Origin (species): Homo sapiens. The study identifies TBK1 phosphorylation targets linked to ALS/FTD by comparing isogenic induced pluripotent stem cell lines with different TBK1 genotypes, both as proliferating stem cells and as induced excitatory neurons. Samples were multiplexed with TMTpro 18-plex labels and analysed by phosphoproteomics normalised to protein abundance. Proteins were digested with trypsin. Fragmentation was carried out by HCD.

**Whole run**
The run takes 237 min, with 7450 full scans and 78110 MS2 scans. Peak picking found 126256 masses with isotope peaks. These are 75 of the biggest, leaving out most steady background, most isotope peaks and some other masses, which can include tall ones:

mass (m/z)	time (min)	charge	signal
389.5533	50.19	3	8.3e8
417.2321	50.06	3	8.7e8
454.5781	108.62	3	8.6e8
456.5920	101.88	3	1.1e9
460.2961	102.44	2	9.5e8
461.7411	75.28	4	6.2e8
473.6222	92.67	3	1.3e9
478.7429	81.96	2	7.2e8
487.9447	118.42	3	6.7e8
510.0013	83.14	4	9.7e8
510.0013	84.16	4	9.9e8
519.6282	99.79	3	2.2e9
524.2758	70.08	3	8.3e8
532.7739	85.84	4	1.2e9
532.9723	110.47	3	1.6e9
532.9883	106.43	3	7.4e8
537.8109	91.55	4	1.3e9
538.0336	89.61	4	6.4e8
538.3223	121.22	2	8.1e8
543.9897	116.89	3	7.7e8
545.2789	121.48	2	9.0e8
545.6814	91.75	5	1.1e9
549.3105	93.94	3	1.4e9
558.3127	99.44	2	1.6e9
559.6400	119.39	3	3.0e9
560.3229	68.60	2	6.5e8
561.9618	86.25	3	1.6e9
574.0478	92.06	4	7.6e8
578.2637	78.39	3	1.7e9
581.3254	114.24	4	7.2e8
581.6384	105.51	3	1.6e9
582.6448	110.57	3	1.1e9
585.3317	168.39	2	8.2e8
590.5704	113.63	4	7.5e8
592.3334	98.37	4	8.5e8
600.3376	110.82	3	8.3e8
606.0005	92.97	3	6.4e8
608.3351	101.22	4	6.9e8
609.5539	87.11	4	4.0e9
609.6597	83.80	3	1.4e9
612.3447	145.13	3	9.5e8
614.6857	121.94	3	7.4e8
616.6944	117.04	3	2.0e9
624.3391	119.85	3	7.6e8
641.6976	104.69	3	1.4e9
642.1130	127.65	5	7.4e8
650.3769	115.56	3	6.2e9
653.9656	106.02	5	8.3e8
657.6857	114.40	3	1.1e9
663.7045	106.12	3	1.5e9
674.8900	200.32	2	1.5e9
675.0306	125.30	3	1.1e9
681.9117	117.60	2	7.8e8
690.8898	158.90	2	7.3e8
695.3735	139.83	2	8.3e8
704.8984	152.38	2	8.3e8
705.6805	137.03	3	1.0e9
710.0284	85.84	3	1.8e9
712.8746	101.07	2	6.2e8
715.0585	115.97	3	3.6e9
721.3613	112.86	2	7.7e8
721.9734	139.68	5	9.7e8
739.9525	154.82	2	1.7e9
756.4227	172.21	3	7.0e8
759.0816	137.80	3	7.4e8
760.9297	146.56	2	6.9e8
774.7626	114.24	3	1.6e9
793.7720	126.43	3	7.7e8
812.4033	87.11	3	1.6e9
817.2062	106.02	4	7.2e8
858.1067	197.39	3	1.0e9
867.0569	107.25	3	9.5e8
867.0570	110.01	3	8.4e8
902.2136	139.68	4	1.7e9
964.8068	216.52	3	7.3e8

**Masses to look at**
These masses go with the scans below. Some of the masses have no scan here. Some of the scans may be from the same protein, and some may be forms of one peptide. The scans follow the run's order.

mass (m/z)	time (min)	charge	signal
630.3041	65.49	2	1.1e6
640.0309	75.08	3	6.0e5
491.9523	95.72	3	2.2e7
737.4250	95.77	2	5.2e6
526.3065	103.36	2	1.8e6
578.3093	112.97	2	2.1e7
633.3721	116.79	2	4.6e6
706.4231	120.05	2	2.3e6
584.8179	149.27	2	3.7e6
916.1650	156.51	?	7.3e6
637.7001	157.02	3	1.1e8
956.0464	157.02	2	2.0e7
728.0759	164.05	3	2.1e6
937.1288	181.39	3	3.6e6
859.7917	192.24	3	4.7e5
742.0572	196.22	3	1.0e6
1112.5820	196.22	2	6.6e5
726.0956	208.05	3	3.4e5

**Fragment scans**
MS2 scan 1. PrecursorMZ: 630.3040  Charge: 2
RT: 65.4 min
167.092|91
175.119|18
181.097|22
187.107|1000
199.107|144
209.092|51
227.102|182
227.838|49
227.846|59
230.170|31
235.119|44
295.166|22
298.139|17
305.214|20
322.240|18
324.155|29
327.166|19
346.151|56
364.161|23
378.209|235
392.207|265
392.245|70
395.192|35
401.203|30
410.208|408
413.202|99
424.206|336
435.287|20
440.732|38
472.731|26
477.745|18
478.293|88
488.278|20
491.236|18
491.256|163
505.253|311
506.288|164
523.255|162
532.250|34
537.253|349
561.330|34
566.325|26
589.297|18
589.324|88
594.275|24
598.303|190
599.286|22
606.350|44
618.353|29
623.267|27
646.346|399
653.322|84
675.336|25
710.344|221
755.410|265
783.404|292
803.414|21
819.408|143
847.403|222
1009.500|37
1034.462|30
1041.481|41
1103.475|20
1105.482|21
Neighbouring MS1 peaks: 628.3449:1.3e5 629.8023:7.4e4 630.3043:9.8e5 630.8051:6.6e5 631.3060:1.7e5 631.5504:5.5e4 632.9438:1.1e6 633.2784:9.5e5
What each peak is:
m/z 187.107: y2
m/z 413.202: y4
m/z 392.245: b1
m/z 506.288: b2
m/z 653.322: b3
m/z 710.344: b4
m/z 847.403: b5
m/z 424.206: b5 2+
m/z 472.731: b6 2+
m/z 537.253: b7 2+
m/z 298.139: y3-H2O
m/z 395.192: y4-H2O
m/z 532.250: y5-H2O
m/z 488.278: b2-H2O
m/z 589.324: b3-CH4SO
m/z 646.346: b4-CH4SO
m/z 783.404: b5-CH4SO
m/z 1009.500: b7-CH4SO
m/z 478.293: a2
m/z 819.408: a5
m/z 598.303: p-CH4SO 2+
m/z 324.155: int PEP
m/z 346.151: int HPE-H2O
m/z 364.161: int HPE
m/z 305.214: tag ion
Peptide matches:
1. (+304.21)-SNM(+15.99)GHPEPA (99%)

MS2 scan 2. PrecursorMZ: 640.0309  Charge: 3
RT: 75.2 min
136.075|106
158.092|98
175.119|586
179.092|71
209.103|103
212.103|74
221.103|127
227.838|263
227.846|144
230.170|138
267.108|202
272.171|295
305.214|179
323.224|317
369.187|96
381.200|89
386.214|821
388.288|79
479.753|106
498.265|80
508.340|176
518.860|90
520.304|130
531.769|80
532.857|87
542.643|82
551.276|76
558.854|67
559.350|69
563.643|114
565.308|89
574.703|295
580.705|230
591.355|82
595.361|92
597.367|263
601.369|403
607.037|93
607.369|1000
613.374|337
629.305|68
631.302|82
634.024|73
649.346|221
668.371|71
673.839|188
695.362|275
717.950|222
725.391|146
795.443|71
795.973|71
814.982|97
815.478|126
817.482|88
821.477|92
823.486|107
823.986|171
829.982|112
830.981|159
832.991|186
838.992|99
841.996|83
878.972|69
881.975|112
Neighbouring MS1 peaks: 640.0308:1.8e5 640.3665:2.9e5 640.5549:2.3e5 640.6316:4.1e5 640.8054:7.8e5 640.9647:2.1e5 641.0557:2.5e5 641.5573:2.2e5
What each peak is: no ion series assigned
Peptide matches: no peptide assigned

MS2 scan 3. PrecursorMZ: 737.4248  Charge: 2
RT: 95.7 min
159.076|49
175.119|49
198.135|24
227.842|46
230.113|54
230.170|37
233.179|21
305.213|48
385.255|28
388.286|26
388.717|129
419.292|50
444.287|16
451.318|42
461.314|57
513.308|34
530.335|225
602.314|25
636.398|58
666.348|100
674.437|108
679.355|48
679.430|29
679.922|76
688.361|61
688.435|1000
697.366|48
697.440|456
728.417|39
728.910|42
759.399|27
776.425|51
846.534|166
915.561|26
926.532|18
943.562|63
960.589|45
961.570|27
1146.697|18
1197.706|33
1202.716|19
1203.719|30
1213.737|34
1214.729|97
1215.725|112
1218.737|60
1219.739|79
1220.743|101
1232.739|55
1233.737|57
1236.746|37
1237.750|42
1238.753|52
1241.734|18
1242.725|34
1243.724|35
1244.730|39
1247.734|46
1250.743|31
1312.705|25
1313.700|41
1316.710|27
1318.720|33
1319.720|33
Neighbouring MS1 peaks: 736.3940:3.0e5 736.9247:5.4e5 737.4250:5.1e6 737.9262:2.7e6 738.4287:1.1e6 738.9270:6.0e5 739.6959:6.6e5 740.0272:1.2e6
What each peak is:
m/z 451.318: y1
m/z 636.398: y3
m/z 846.534: y5
m/z 461.314: b1
m/z 915.561: y6-H3PO4
m/z 530.335: b2-H3PO4
m/z 697.366: a3
m/z 688.435: p-H3PO4 2+
m/z 728.417: p-H2O 2+
m/z 728.910: p-NH3 2+
m/z 305.213: tag ion
Peptide matches:
1. (+304.21)-RS(+79.97)PLGQK(+304.21) (99%)

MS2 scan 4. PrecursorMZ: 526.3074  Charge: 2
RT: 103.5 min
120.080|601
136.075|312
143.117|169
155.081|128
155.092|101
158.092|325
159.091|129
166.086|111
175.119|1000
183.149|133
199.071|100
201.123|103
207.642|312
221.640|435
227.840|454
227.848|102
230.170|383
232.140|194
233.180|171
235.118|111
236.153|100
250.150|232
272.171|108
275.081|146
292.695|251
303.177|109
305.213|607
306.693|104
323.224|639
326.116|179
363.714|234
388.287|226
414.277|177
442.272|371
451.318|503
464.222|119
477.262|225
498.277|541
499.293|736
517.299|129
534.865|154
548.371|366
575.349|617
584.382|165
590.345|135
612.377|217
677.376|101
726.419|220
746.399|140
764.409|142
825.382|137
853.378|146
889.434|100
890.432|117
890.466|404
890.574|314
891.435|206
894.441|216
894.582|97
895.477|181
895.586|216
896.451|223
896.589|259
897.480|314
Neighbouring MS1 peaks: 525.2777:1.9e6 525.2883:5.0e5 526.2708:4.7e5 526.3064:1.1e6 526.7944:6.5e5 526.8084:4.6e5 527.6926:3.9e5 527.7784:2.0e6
What each peak is:
m/z 175.119: y1
m/z 575.349: y5
m/z 477.262: b2
m/z 590.345: b3
m/z 677.376: b4
m/z 764.409: b5
m/z 158.092: y1-NH3
m/z 746.399: b5-H2O
m/z 517.299: p-H2O 2+
m/z 305.213: tag ion
Peptide matches:
1. (+304.21)-GDLSSIR (65%)
2. something unlisted (35%)

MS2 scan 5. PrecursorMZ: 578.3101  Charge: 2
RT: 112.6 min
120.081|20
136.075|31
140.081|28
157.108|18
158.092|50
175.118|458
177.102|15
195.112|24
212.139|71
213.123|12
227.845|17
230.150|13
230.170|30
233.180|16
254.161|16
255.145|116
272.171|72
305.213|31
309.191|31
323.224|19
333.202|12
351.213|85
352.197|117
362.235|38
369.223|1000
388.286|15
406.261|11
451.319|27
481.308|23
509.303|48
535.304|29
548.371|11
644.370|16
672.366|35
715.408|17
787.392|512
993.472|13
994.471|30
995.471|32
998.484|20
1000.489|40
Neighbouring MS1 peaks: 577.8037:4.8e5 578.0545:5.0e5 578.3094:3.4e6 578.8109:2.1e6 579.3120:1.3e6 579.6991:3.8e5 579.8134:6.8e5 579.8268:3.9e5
What each peak is:
m/z 175.118: y1
m/z 272.171: y2
m/z 369.223: y3
m/z 362.235: b1
m/z 509.303: b2
m/z 672.366: b3
m/z 787.392: b4
m/z 157.108: y1-H2O
m/z 158.092: y1-NH3
m/z 254.161: y2-H2O
m/z 255.145: y2-NH3
m/z 351.213: y3-H2O
m/z 352.197: y3-NH3
m/z 481.308: a2
m/z 644.370: a3
m/z 195.112: int PP
m/z 120.081: immonium F
m/z 136.075: immonium Y
m/z 305.213: tag ion
Peptide matches:
1. (+304.21)-GFYDPPR (98%)

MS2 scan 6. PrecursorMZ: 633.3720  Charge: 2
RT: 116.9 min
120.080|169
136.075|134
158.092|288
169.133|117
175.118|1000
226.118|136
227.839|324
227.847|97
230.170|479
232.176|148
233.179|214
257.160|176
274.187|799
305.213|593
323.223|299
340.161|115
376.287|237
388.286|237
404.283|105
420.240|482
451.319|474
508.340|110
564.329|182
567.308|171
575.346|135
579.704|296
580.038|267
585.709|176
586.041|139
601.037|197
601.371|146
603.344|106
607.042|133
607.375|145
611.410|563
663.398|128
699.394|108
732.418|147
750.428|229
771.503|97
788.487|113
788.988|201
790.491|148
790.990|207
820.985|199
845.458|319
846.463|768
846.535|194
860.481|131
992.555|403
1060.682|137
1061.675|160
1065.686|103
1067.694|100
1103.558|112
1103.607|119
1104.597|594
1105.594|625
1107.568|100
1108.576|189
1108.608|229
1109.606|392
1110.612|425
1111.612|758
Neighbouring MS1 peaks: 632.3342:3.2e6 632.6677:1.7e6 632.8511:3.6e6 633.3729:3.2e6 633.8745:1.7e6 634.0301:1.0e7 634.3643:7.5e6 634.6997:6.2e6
What each peak is:
m/z 175.118: y1
m/z 274.187: y2
m/z 603.344: y5
m/z 860.481: y8
m/z 564.329: b3
m/z 663.398: b4
m/z 750.428: b5
m/z 992.555: b7
m/z 158.092: y1-NH3
m/z 257.160: y2-NH3
m/z 732.418: b5-H2O
m/z 305.213: tag ion
Peptide matches:
1. (+304.21)-TGTVSLEVR (99%)

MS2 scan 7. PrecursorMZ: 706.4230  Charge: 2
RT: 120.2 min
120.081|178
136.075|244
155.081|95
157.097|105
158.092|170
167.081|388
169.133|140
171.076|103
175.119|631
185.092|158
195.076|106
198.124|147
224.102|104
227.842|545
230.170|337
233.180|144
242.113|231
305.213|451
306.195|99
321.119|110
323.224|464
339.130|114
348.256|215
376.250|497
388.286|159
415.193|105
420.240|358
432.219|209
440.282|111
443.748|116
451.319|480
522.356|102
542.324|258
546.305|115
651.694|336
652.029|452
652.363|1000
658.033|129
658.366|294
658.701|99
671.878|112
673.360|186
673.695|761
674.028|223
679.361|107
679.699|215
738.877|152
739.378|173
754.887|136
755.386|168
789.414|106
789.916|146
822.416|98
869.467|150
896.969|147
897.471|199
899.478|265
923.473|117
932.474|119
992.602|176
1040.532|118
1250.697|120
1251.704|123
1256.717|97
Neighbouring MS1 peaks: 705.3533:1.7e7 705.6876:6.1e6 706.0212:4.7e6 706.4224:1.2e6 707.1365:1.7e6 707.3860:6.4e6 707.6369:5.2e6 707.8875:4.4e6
What each peak is:
m/z 451.319: y1
m/z 992.602: y7
m/z 420.240: b1
m/z 305.213: tag ion
Peptide matches:
1. (+304.21)-DVTNGGIK(+304.21) (90%)

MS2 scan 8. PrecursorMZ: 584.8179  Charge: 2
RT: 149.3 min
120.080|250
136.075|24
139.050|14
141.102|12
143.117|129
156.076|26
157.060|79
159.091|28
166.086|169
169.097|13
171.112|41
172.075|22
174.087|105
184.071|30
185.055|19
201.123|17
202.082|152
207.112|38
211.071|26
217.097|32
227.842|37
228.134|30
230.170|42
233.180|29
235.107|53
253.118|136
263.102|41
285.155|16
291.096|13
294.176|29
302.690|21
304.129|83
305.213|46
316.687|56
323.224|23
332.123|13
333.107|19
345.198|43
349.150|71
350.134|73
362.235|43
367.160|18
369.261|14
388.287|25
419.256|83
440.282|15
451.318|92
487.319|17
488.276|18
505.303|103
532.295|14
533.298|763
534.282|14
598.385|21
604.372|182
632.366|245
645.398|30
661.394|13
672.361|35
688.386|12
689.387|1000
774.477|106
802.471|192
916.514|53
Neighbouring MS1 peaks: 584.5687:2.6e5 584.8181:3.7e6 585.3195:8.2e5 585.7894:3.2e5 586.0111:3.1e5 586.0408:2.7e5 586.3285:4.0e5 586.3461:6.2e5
What each peak is:
m/z 166.086: y1
m/z 253.118: y2
m/z 367.160: y3
m/z 362.235: b1
m/z 419.256: b2
m/z 533.298: b3
m/z 632.366: b4
m/z 689.387: b5
m/z 802.471: b6
m/z 916.514: b7
m/z 235.107: y2-H2O
m/z 349.150: y3-H2O
m/z 350.134: y3-NH3
m/z 672.361: b5-NH3
m/z 505.303: a3
m/z 604.372: a4
m/z 661.394: a5
m/z 774.477: a6
m/z 143.117: int GI-CO
m/z 171.112: int GI
m/z 174.087: int NS-CO
m/z 184.071: int NS-H2O
m/z 202.082: int NS
m/z 228.134: int IN
m/z 285.155: int GIN
m/z 120.080: immonium F
m/z 305.213: tag ion
Peptide matches:
1. (+304.21)-GGNVGINSF (99%)

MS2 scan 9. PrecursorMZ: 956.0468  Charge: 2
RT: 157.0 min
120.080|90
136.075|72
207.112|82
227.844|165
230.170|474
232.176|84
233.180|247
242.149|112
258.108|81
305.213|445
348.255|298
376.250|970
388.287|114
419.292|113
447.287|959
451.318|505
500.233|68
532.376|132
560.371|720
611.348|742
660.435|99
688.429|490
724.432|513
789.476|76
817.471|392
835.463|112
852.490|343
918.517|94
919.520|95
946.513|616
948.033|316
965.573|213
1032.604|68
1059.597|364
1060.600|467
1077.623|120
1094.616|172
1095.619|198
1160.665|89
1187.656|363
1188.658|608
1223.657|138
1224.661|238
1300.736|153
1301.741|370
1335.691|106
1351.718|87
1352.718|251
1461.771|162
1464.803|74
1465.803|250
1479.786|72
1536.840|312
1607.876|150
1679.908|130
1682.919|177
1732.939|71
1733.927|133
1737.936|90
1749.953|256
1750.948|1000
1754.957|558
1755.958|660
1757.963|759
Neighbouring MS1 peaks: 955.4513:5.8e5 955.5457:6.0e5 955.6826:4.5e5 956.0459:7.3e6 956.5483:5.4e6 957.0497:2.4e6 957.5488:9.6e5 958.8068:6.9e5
What each peak is:
m/z 451.318: y1
m/z 611.348: y2
m/z 724.432: y3
m/z 852.490: y4
m/z 965.573: y5
m/z 1094.616: y6
m/z 1223.657: y7
m/z 1351.718: y8
m/z 1464.803: y9
m/z 376.250: b1
m/z 447.287: b2
m/z 560.371: b3
m/z 688.429: b4
m/z 817.471: b5
m/z 946.513: b6
m/z 1059.597: b7
m/z 1187.656: b8
m/z 1300.736: b9
m/z 835.463: y4-NH3
m/z 348.255: a1
m/z 419.292: a2
m/z 532.376: a3
m/z 660.435: a4
m/z 789.476: a5
m/z 918.517: a6
m/z 242.149: int LQ
m/z 258.108: int QE
m/z 500.233: int LQEE
m/z 305.213: tag ion
m/z 919.520: a6 iso1
m/z 1060.600: b7 iso1
m/z 1095.619: y6 iso1
Peptide matches:
1. (+304.21)-AALQEELQLC(+57.02)K(+304.21) (99%)

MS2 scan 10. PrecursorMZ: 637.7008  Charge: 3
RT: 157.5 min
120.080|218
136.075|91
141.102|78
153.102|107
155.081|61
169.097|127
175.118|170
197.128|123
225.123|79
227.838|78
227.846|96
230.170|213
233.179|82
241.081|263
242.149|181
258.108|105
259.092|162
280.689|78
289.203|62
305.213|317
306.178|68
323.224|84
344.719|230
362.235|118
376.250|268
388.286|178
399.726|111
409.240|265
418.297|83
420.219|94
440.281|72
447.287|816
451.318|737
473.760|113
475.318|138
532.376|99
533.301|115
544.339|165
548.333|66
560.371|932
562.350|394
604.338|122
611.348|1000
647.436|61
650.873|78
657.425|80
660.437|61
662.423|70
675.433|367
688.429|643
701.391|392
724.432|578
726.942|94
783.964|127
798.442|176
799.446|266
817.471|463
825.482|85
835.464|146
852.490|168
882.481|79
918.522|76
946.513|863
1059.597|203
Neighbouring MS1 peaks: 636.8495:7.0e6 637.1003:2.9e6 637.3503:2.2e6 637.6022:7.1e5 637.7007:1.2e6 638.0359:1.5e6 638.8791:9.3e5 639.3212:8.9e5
Same neutral mass as scan 9, in a different charge state. Shared peaks include that scan's b4, b5, b6, b7, y1, y2, y3 and y4.
What each peak is:
m/z 451.318: y1
m/z 611.348: y2
m/z 306.178: y2 2+
m/z 724.432: y3
m/z 852.490: y4
m/z 376.250: b1
m/z 447.287: b2
m/z 560.371: b3
m/z 688.429: b4
m/z 817.471: b5
m/z 946.513: b6
m/z 1059.597: b7
m/z 835.464: y4-NH3
m/z 532.376: a3
m/z 660.437: a4
m/z 918.522: a6
m/z 241.081: int EE-H2O
m/z 242.149: int LQ
m/z 258.108: int QE
m/z 259.092: int EE
m/z 305.213: tag ion
Peptide matches:
1. (+304.21)-AALQEELQLC(+57.02)K(+304.21) (99%)

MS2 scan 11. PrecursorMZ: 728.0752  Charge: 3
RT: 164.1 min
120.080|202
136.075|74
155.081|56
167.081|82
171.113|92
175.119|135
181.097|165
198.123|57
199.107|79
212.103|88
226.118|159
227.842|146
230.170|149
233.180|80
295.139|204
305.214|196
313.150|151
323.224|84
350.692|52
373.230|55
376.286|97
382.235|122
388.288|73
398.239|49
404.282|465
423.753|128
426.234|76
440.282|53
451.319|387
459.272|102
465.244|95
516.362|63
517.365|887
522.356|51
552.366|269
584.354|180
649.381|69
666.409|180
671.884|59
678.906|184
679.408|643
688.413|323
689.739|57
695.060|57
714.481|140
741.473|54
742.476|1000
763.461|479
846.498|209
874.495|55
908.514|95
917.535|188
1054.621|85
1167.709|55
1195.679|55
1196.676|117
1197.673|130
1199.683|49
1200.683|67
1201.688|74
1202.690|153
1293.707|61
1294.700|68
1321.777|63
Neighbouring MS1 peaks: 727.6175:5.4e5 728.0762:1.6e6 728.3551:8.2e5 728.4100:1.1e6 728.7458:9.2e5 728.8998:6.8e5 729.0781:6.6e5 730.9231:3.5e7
What each peak is:
m/z 451.319: y1
m/z 552.366: y2
m/z 666.409: y3
m/z 763.461: y4
m/z 382.235: y4 2+
m/z 404.282: b1
m/z 517.365: b2
m/z 742.476: b4
m/z 1054.621: b7
m/z 1167.709: b8
m/z 649.381: y3-NH3
m/z 373.230: y4-H2O 2+
m/z 846.498: y5-H3PO4
m/z 423.753: y5-H3PO4 2+
m/z 917.535: y6-H3PO4
m/z 459.272: y6-H3PO4 2+
m/z 671.884: y10-H3PO4 2+
m/z 1321.777: b10-H3PO4
m/z 376.286: a1
m/z 714.481: a4
m/z 171.113: int PT-CO
m/z 181.097: int PT-H2O
m/z 198.123: int PQ-CO
m/z 199.107: int PT
m/z 212.103: int PN
m/z 226.118: int PQ
m/z 295.139: int PTN-H2O
m/z 313.150: int PTN
m/z 426.234: int PTNL
m/z 305.214: tag ion
Peptide matches:
1. (+304.21)-VLPQPTNLAT(+79.97)PNTK(+304.21) (99%)

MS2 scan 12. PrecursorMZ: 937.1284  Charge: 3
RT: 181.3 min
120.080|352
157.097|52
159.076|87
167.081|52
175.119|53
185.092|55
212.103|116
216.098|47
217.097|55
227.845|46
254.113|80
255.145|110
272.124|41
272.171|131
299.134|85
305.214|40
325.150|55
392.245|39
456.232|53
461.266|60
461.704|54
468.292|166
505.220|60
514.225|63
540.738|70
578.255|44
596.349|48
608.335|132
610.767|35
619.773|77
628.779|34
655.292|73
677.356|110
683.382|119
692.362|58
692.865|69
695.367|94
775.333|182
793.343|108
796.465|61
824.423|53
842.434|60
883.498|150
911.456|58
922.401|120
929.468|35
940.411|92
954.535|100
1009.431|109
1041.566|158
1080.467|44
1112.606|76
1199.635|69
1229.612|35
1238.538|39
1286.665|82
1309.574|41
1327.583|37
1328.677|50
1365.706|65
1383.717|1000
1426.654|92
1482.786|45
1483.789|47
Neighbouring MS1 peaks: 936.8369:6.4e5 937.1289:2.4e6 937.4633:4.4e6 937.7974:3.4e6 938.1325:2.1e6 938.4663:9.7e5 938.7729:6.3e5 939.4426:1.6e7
What each peak is:
m/z 175.119: y1
m/z 272.171: y2
m/z 468.292: y4
m/z 596.349: y5
m/z 683.382: y6
m/z 796.465: y7
m/z 883.498: y8
m/z 954.535: y9
m/z 1041.566: y10
m/z 1112.606: y11
m/z 1199.635: y12
m/z 1286.665: y13
m/z 1383.717: y14
m/z 692.362: y14 2+
m/z 1482.786: y15
m/z 392.245: b1
m/z 793.343: b4
m/z 940.411: b5
m/z 1327.583: b10
m/z 1426.654: b11
m/z 255.145: y2-NH3
m/z 1365.706: y14-H2O
m/z 461.266: b2-H3PO4
m/z 608.335: b3-H3PO4
m/z 695.367: b4-H3PO4
m/z 775.333: b4-H2O
m/z 842.434: b5-H3PO4
m/z 922.401: b5-H2O
m/z 929.468: b6-H3PO4
m/z 1009.431: b6-H2O
m/z 1080.467: b7-H2O
m/z 1238.538: b9-H2O
m/z 1229.612: b10-H3PO4
m/z 1309.574: b10-H2O
m/z 1328.677: b11-H3PO4
m/z 157.097: int PS-CO
m/z 159.076: int SA
m/z 167.081: int PS-H2O
m/z 185.092: int PS
m/z 216.098: int SQ
m/z 254.113: int PSS-H2O
m/z 272.124: int PSS
m/z 120.080: immonium F
m/z 305.214: tag ion
m/z 692.865: y14 2+ iso1
m/z 1483.789: y15 iso1
Peptide matches:
1. (+304.21)-SS(+79.97)FSFSAGTAVPSSASASLSQPVPR (95%)

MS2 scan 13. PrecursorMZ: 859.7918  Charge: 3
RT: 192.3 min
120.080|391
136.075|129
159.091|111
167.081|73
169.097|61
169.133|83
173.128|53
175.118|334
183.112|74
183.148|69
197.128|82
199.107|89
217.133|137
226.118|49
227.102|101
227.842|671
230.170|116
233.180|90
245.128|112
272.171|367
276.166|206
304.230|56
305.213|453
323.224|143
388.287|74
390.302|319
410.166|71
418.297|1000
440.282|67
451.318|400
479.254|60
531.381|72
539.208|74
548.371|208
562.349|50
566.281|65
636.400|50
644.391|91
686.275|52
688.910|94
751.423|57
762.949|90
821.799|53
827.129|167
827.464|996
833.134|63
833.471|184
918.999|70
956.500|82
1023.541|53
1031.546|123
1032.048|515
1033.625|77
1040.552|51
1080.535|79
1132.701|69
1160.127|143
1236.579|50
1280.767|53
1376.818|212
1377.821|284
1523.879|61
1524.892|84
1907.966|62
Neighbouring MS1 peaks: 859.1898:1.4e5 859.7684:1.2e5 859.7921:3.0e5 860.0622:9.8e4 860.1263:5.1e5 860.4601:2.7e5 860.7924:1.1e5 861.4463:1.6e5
What each peak is:
m/z 175.118: y1
m/z 272.171: y2
m/z 1033.625: y6
m/z 1132.701: y7
m/z 1376.818: y9
m/z 688.910: y9 2+
m/z 1523.879: y10
m/z 1080.535: y15 2+
m/z 418.297: b1
m/z 644.391: b3
m/z 1031.546: y15-H3PO4 2+
m/z 956.500: b6-H3PO4
m/z 390.302: a1
m/z 827.129: p-H3PO4 3+
m/z 199.107: int PE-CO
m/z 217.133: int FP-CO
m/z 227.102: int PE
m/z 245.128: int FP
m/z 562.349: int K(+304.21)E
m/z 120.080: immonium F
m/z 305.213: tag ion
m/z 1377.821: y9 iso1
m/z 1524.892: y10 iso1
Peptide matches:
1. (+304.21)-IPENS(+79.97)EFPFVSLK(+304.21)EPR (99%)

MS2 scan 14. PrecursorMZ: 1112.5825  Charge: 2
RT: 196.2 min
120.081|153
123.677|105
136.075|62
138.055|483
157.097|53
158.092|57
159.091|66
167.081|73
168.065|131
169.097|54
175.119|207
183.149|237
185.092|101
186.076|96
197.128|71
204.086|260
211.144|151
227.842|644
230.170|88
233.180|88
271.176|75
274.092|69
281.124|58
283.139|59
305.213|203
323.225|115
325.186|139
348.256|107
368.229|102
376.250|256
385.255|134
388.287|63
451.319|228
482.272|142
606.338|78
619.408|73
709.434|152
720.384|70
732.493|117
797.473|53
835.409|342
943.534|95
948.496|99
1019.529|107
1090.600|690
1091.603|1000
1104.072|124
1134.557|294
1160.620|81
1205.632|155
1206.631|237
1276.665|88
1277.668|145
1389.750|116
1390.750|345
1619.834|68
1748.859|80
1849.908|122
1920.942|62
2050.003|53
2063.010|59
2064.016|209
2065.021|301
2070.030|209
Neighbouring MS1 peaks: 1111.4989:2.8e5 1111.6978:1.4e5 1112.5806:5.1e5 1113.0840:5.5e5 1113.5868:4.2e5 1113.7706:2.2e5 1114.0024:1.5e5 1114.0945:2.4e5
What each peak is:
m/z 175.119: y1
m/z 385.255: y3
m/z 709.434: y6
m/z 943.534: y8
m/z 1090.600: y9
m/z 1205.632: y10
m/z 1276.665: y11
m/z 1389.750: y12
m/z 376.250: b1
m/z 606.338: b3
m/z 720.384: b4
m/z 835.409: b5
m/z 948.496: b6
m/z 1019.529: b7
m/z 1134.557: b8
m/z 158.092: y1-NH3
m/z 271.176: y2-NH3
m/z 368.229: y3-NH3
m/z 482.272: y4-NH3
m/z 348.256: a1
m/z 1104.072: p-NH3 2+
m/z 325.186: int PLN
m/z 120.081: immonium F
m/z 305.213: tag ion
Peptide matches:
1. (+304.21)-ATENDIAN(+0.98)FFSPLNPIR (99%)

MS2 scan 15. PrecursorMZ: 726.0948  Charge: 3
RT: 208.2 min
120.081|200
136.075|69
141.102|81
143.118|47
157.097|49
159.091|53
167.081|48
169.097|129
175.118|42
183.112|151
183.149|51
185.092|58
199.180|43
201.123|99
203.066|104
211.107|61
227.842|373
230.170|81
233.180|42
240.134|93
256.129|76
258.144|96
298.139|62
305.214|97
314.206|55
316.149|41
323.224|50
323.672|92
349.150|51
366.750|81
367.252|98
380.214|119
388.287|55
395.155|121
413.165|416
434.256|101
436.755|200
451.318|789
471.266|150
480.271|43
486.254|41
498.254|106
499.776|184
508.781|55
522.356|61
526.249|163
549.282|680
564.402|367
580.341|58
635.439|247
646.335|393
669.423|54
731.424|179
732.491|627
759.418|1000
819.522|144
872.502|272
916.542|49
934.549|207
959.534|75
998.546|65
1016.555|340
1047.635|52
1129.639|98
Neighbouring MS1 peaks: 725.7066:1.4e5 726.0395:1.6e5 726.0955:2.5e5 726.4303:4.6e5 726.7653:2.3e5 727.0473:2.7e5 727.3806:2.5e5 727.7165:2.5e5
What each peak is:
m/z 451.318: y1
m/z 564.402: y2
m/z 635.439: y3
m/z 732.491: y4
m/z 366.750: y4 2+
m/z 819.522: y5
m/z 934.549: y6
m/z 1047.635: y7
m/z 434.256: b1
m/z 549.282: b2
m/z 646.335: b3
m/z 759.418: b4
m/z 872.502: b5
m/z 959.534: b6
m/z 1016.555: b7
m/z 1129.639: b8
m/z 916.542: y6-H2O
m/z 998.546: b7-H2O
m/z 731.424: a4
m/z 141.102: int PA-CO
m/z 157.097: int SP-CO
m/z 167.081: int SP-H2O
m/z 169.097: int PA
m/z 183.112: int LS-H2O
m/z 185.092: int SP
m/z 201.123: int LS
m/z 203.066: int DS
m/z 240.134: int LSG-H2O
m/z 256.129: int SPA
m/z 258.144: int LSG
m/z 298.139: int LDS-H2O
m/z 314.206: int LLS
m/z 316.149: int LDS
m/z 305.214: tag ion
Peptide matches:
1. (+304.21)-EDPLLSGLLDSPALK(+304.21) (99%)

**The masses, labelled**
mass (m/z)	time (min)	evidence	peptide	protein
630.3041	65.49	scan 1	(+304.21)-SNM(+15.99)GHPEPA	FASN
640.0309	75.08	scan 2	unknown	-
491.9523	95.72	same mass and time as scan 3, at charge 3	(+304.21)-RS(+79.97)PLGQK(+304.21)	PMS2 (or a close relative)
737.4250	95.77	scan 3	(+304.21)-RS(+79.97)PLGQK(+304.21)	PMS2 (or a close relative)
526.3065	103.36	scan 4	(+304.21)-GDLSSIR (uncertain)	FASN, if the peptide is right
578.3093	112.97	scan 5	(+304.21)-GFYDPPR	HNRNPH3
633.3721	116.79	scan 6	(+304.21)-TGTVSLEVR	FASN
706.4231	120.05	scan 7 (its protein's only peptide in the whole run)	(+304.21)-DVTNGGIK(+304.21)	CRYBG1 (rests on one peptide)
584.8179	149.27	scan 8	(+304.21)-GGNVGINSF	FASN
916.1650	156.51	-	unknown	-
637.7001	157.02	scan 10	(+304.21)-AALQEELQLC(+57.02)K(+304.21)	FASN
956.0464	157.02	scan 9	(+304.21)-AALQEELQLC(+57.02)K(+304.21)	FASN
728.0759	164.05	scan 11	(+304.21)-VLPQPTNLAT(+79.97)PNTK(+304.21)	PMS2
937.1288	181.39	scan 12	(+304.21)-SS(+79.97)FSFSAGTAVPSSASASLSQPVPR	RSBN1L
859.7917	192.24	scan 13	(+304.21)-IPENS(+79.97)EFPFVSLK(+304.21)EPR	RSBN1L
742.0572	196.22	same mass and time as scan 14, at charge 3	(+304.21)-ATENDIAN(+0.98)FFSPLNPIR	HNRNPH3
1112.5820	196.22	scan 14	(+304.21)-ATENDIAN(+0.98)FFSPLNPIR	HNRNPH3
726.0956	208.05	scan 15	(+304.21)-EDPLLSGLLDSPALK(+304.21)	FASN

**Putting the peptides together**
- Scans 1, 6, 8, 9, 10 and 15: 5 peptides of Fatty acid synthase (FASN, P49327). These scans cover residues 327-335, 385-393, 928-936, 1132-1142 and 1211-1225 of its 2511 residues. Scan 4 may belong here too.
- Scans 3 and 11: 2 peptides of Mismatch repair endonuclease PMS2 (PMS2, P54278). These scans cover residues 444-450 and 564-577 of its 862 residues. 1 of the peptides could also come from a close relative.
- Scans 5 and 14: 2 peptides of Heterogeneous nuclear ribonucleoprotein H3 (HNRNPH3, P31942). These scans cover residues 98-104 and 206-222 of its 346 residues.
- Scans 12 and 13: 2 peptides of Lysine-specific demethylase RSBN1L (RSBN1L, Q6PCB5). These scans cover residues 102-126 and 317-332 of its 846 residues.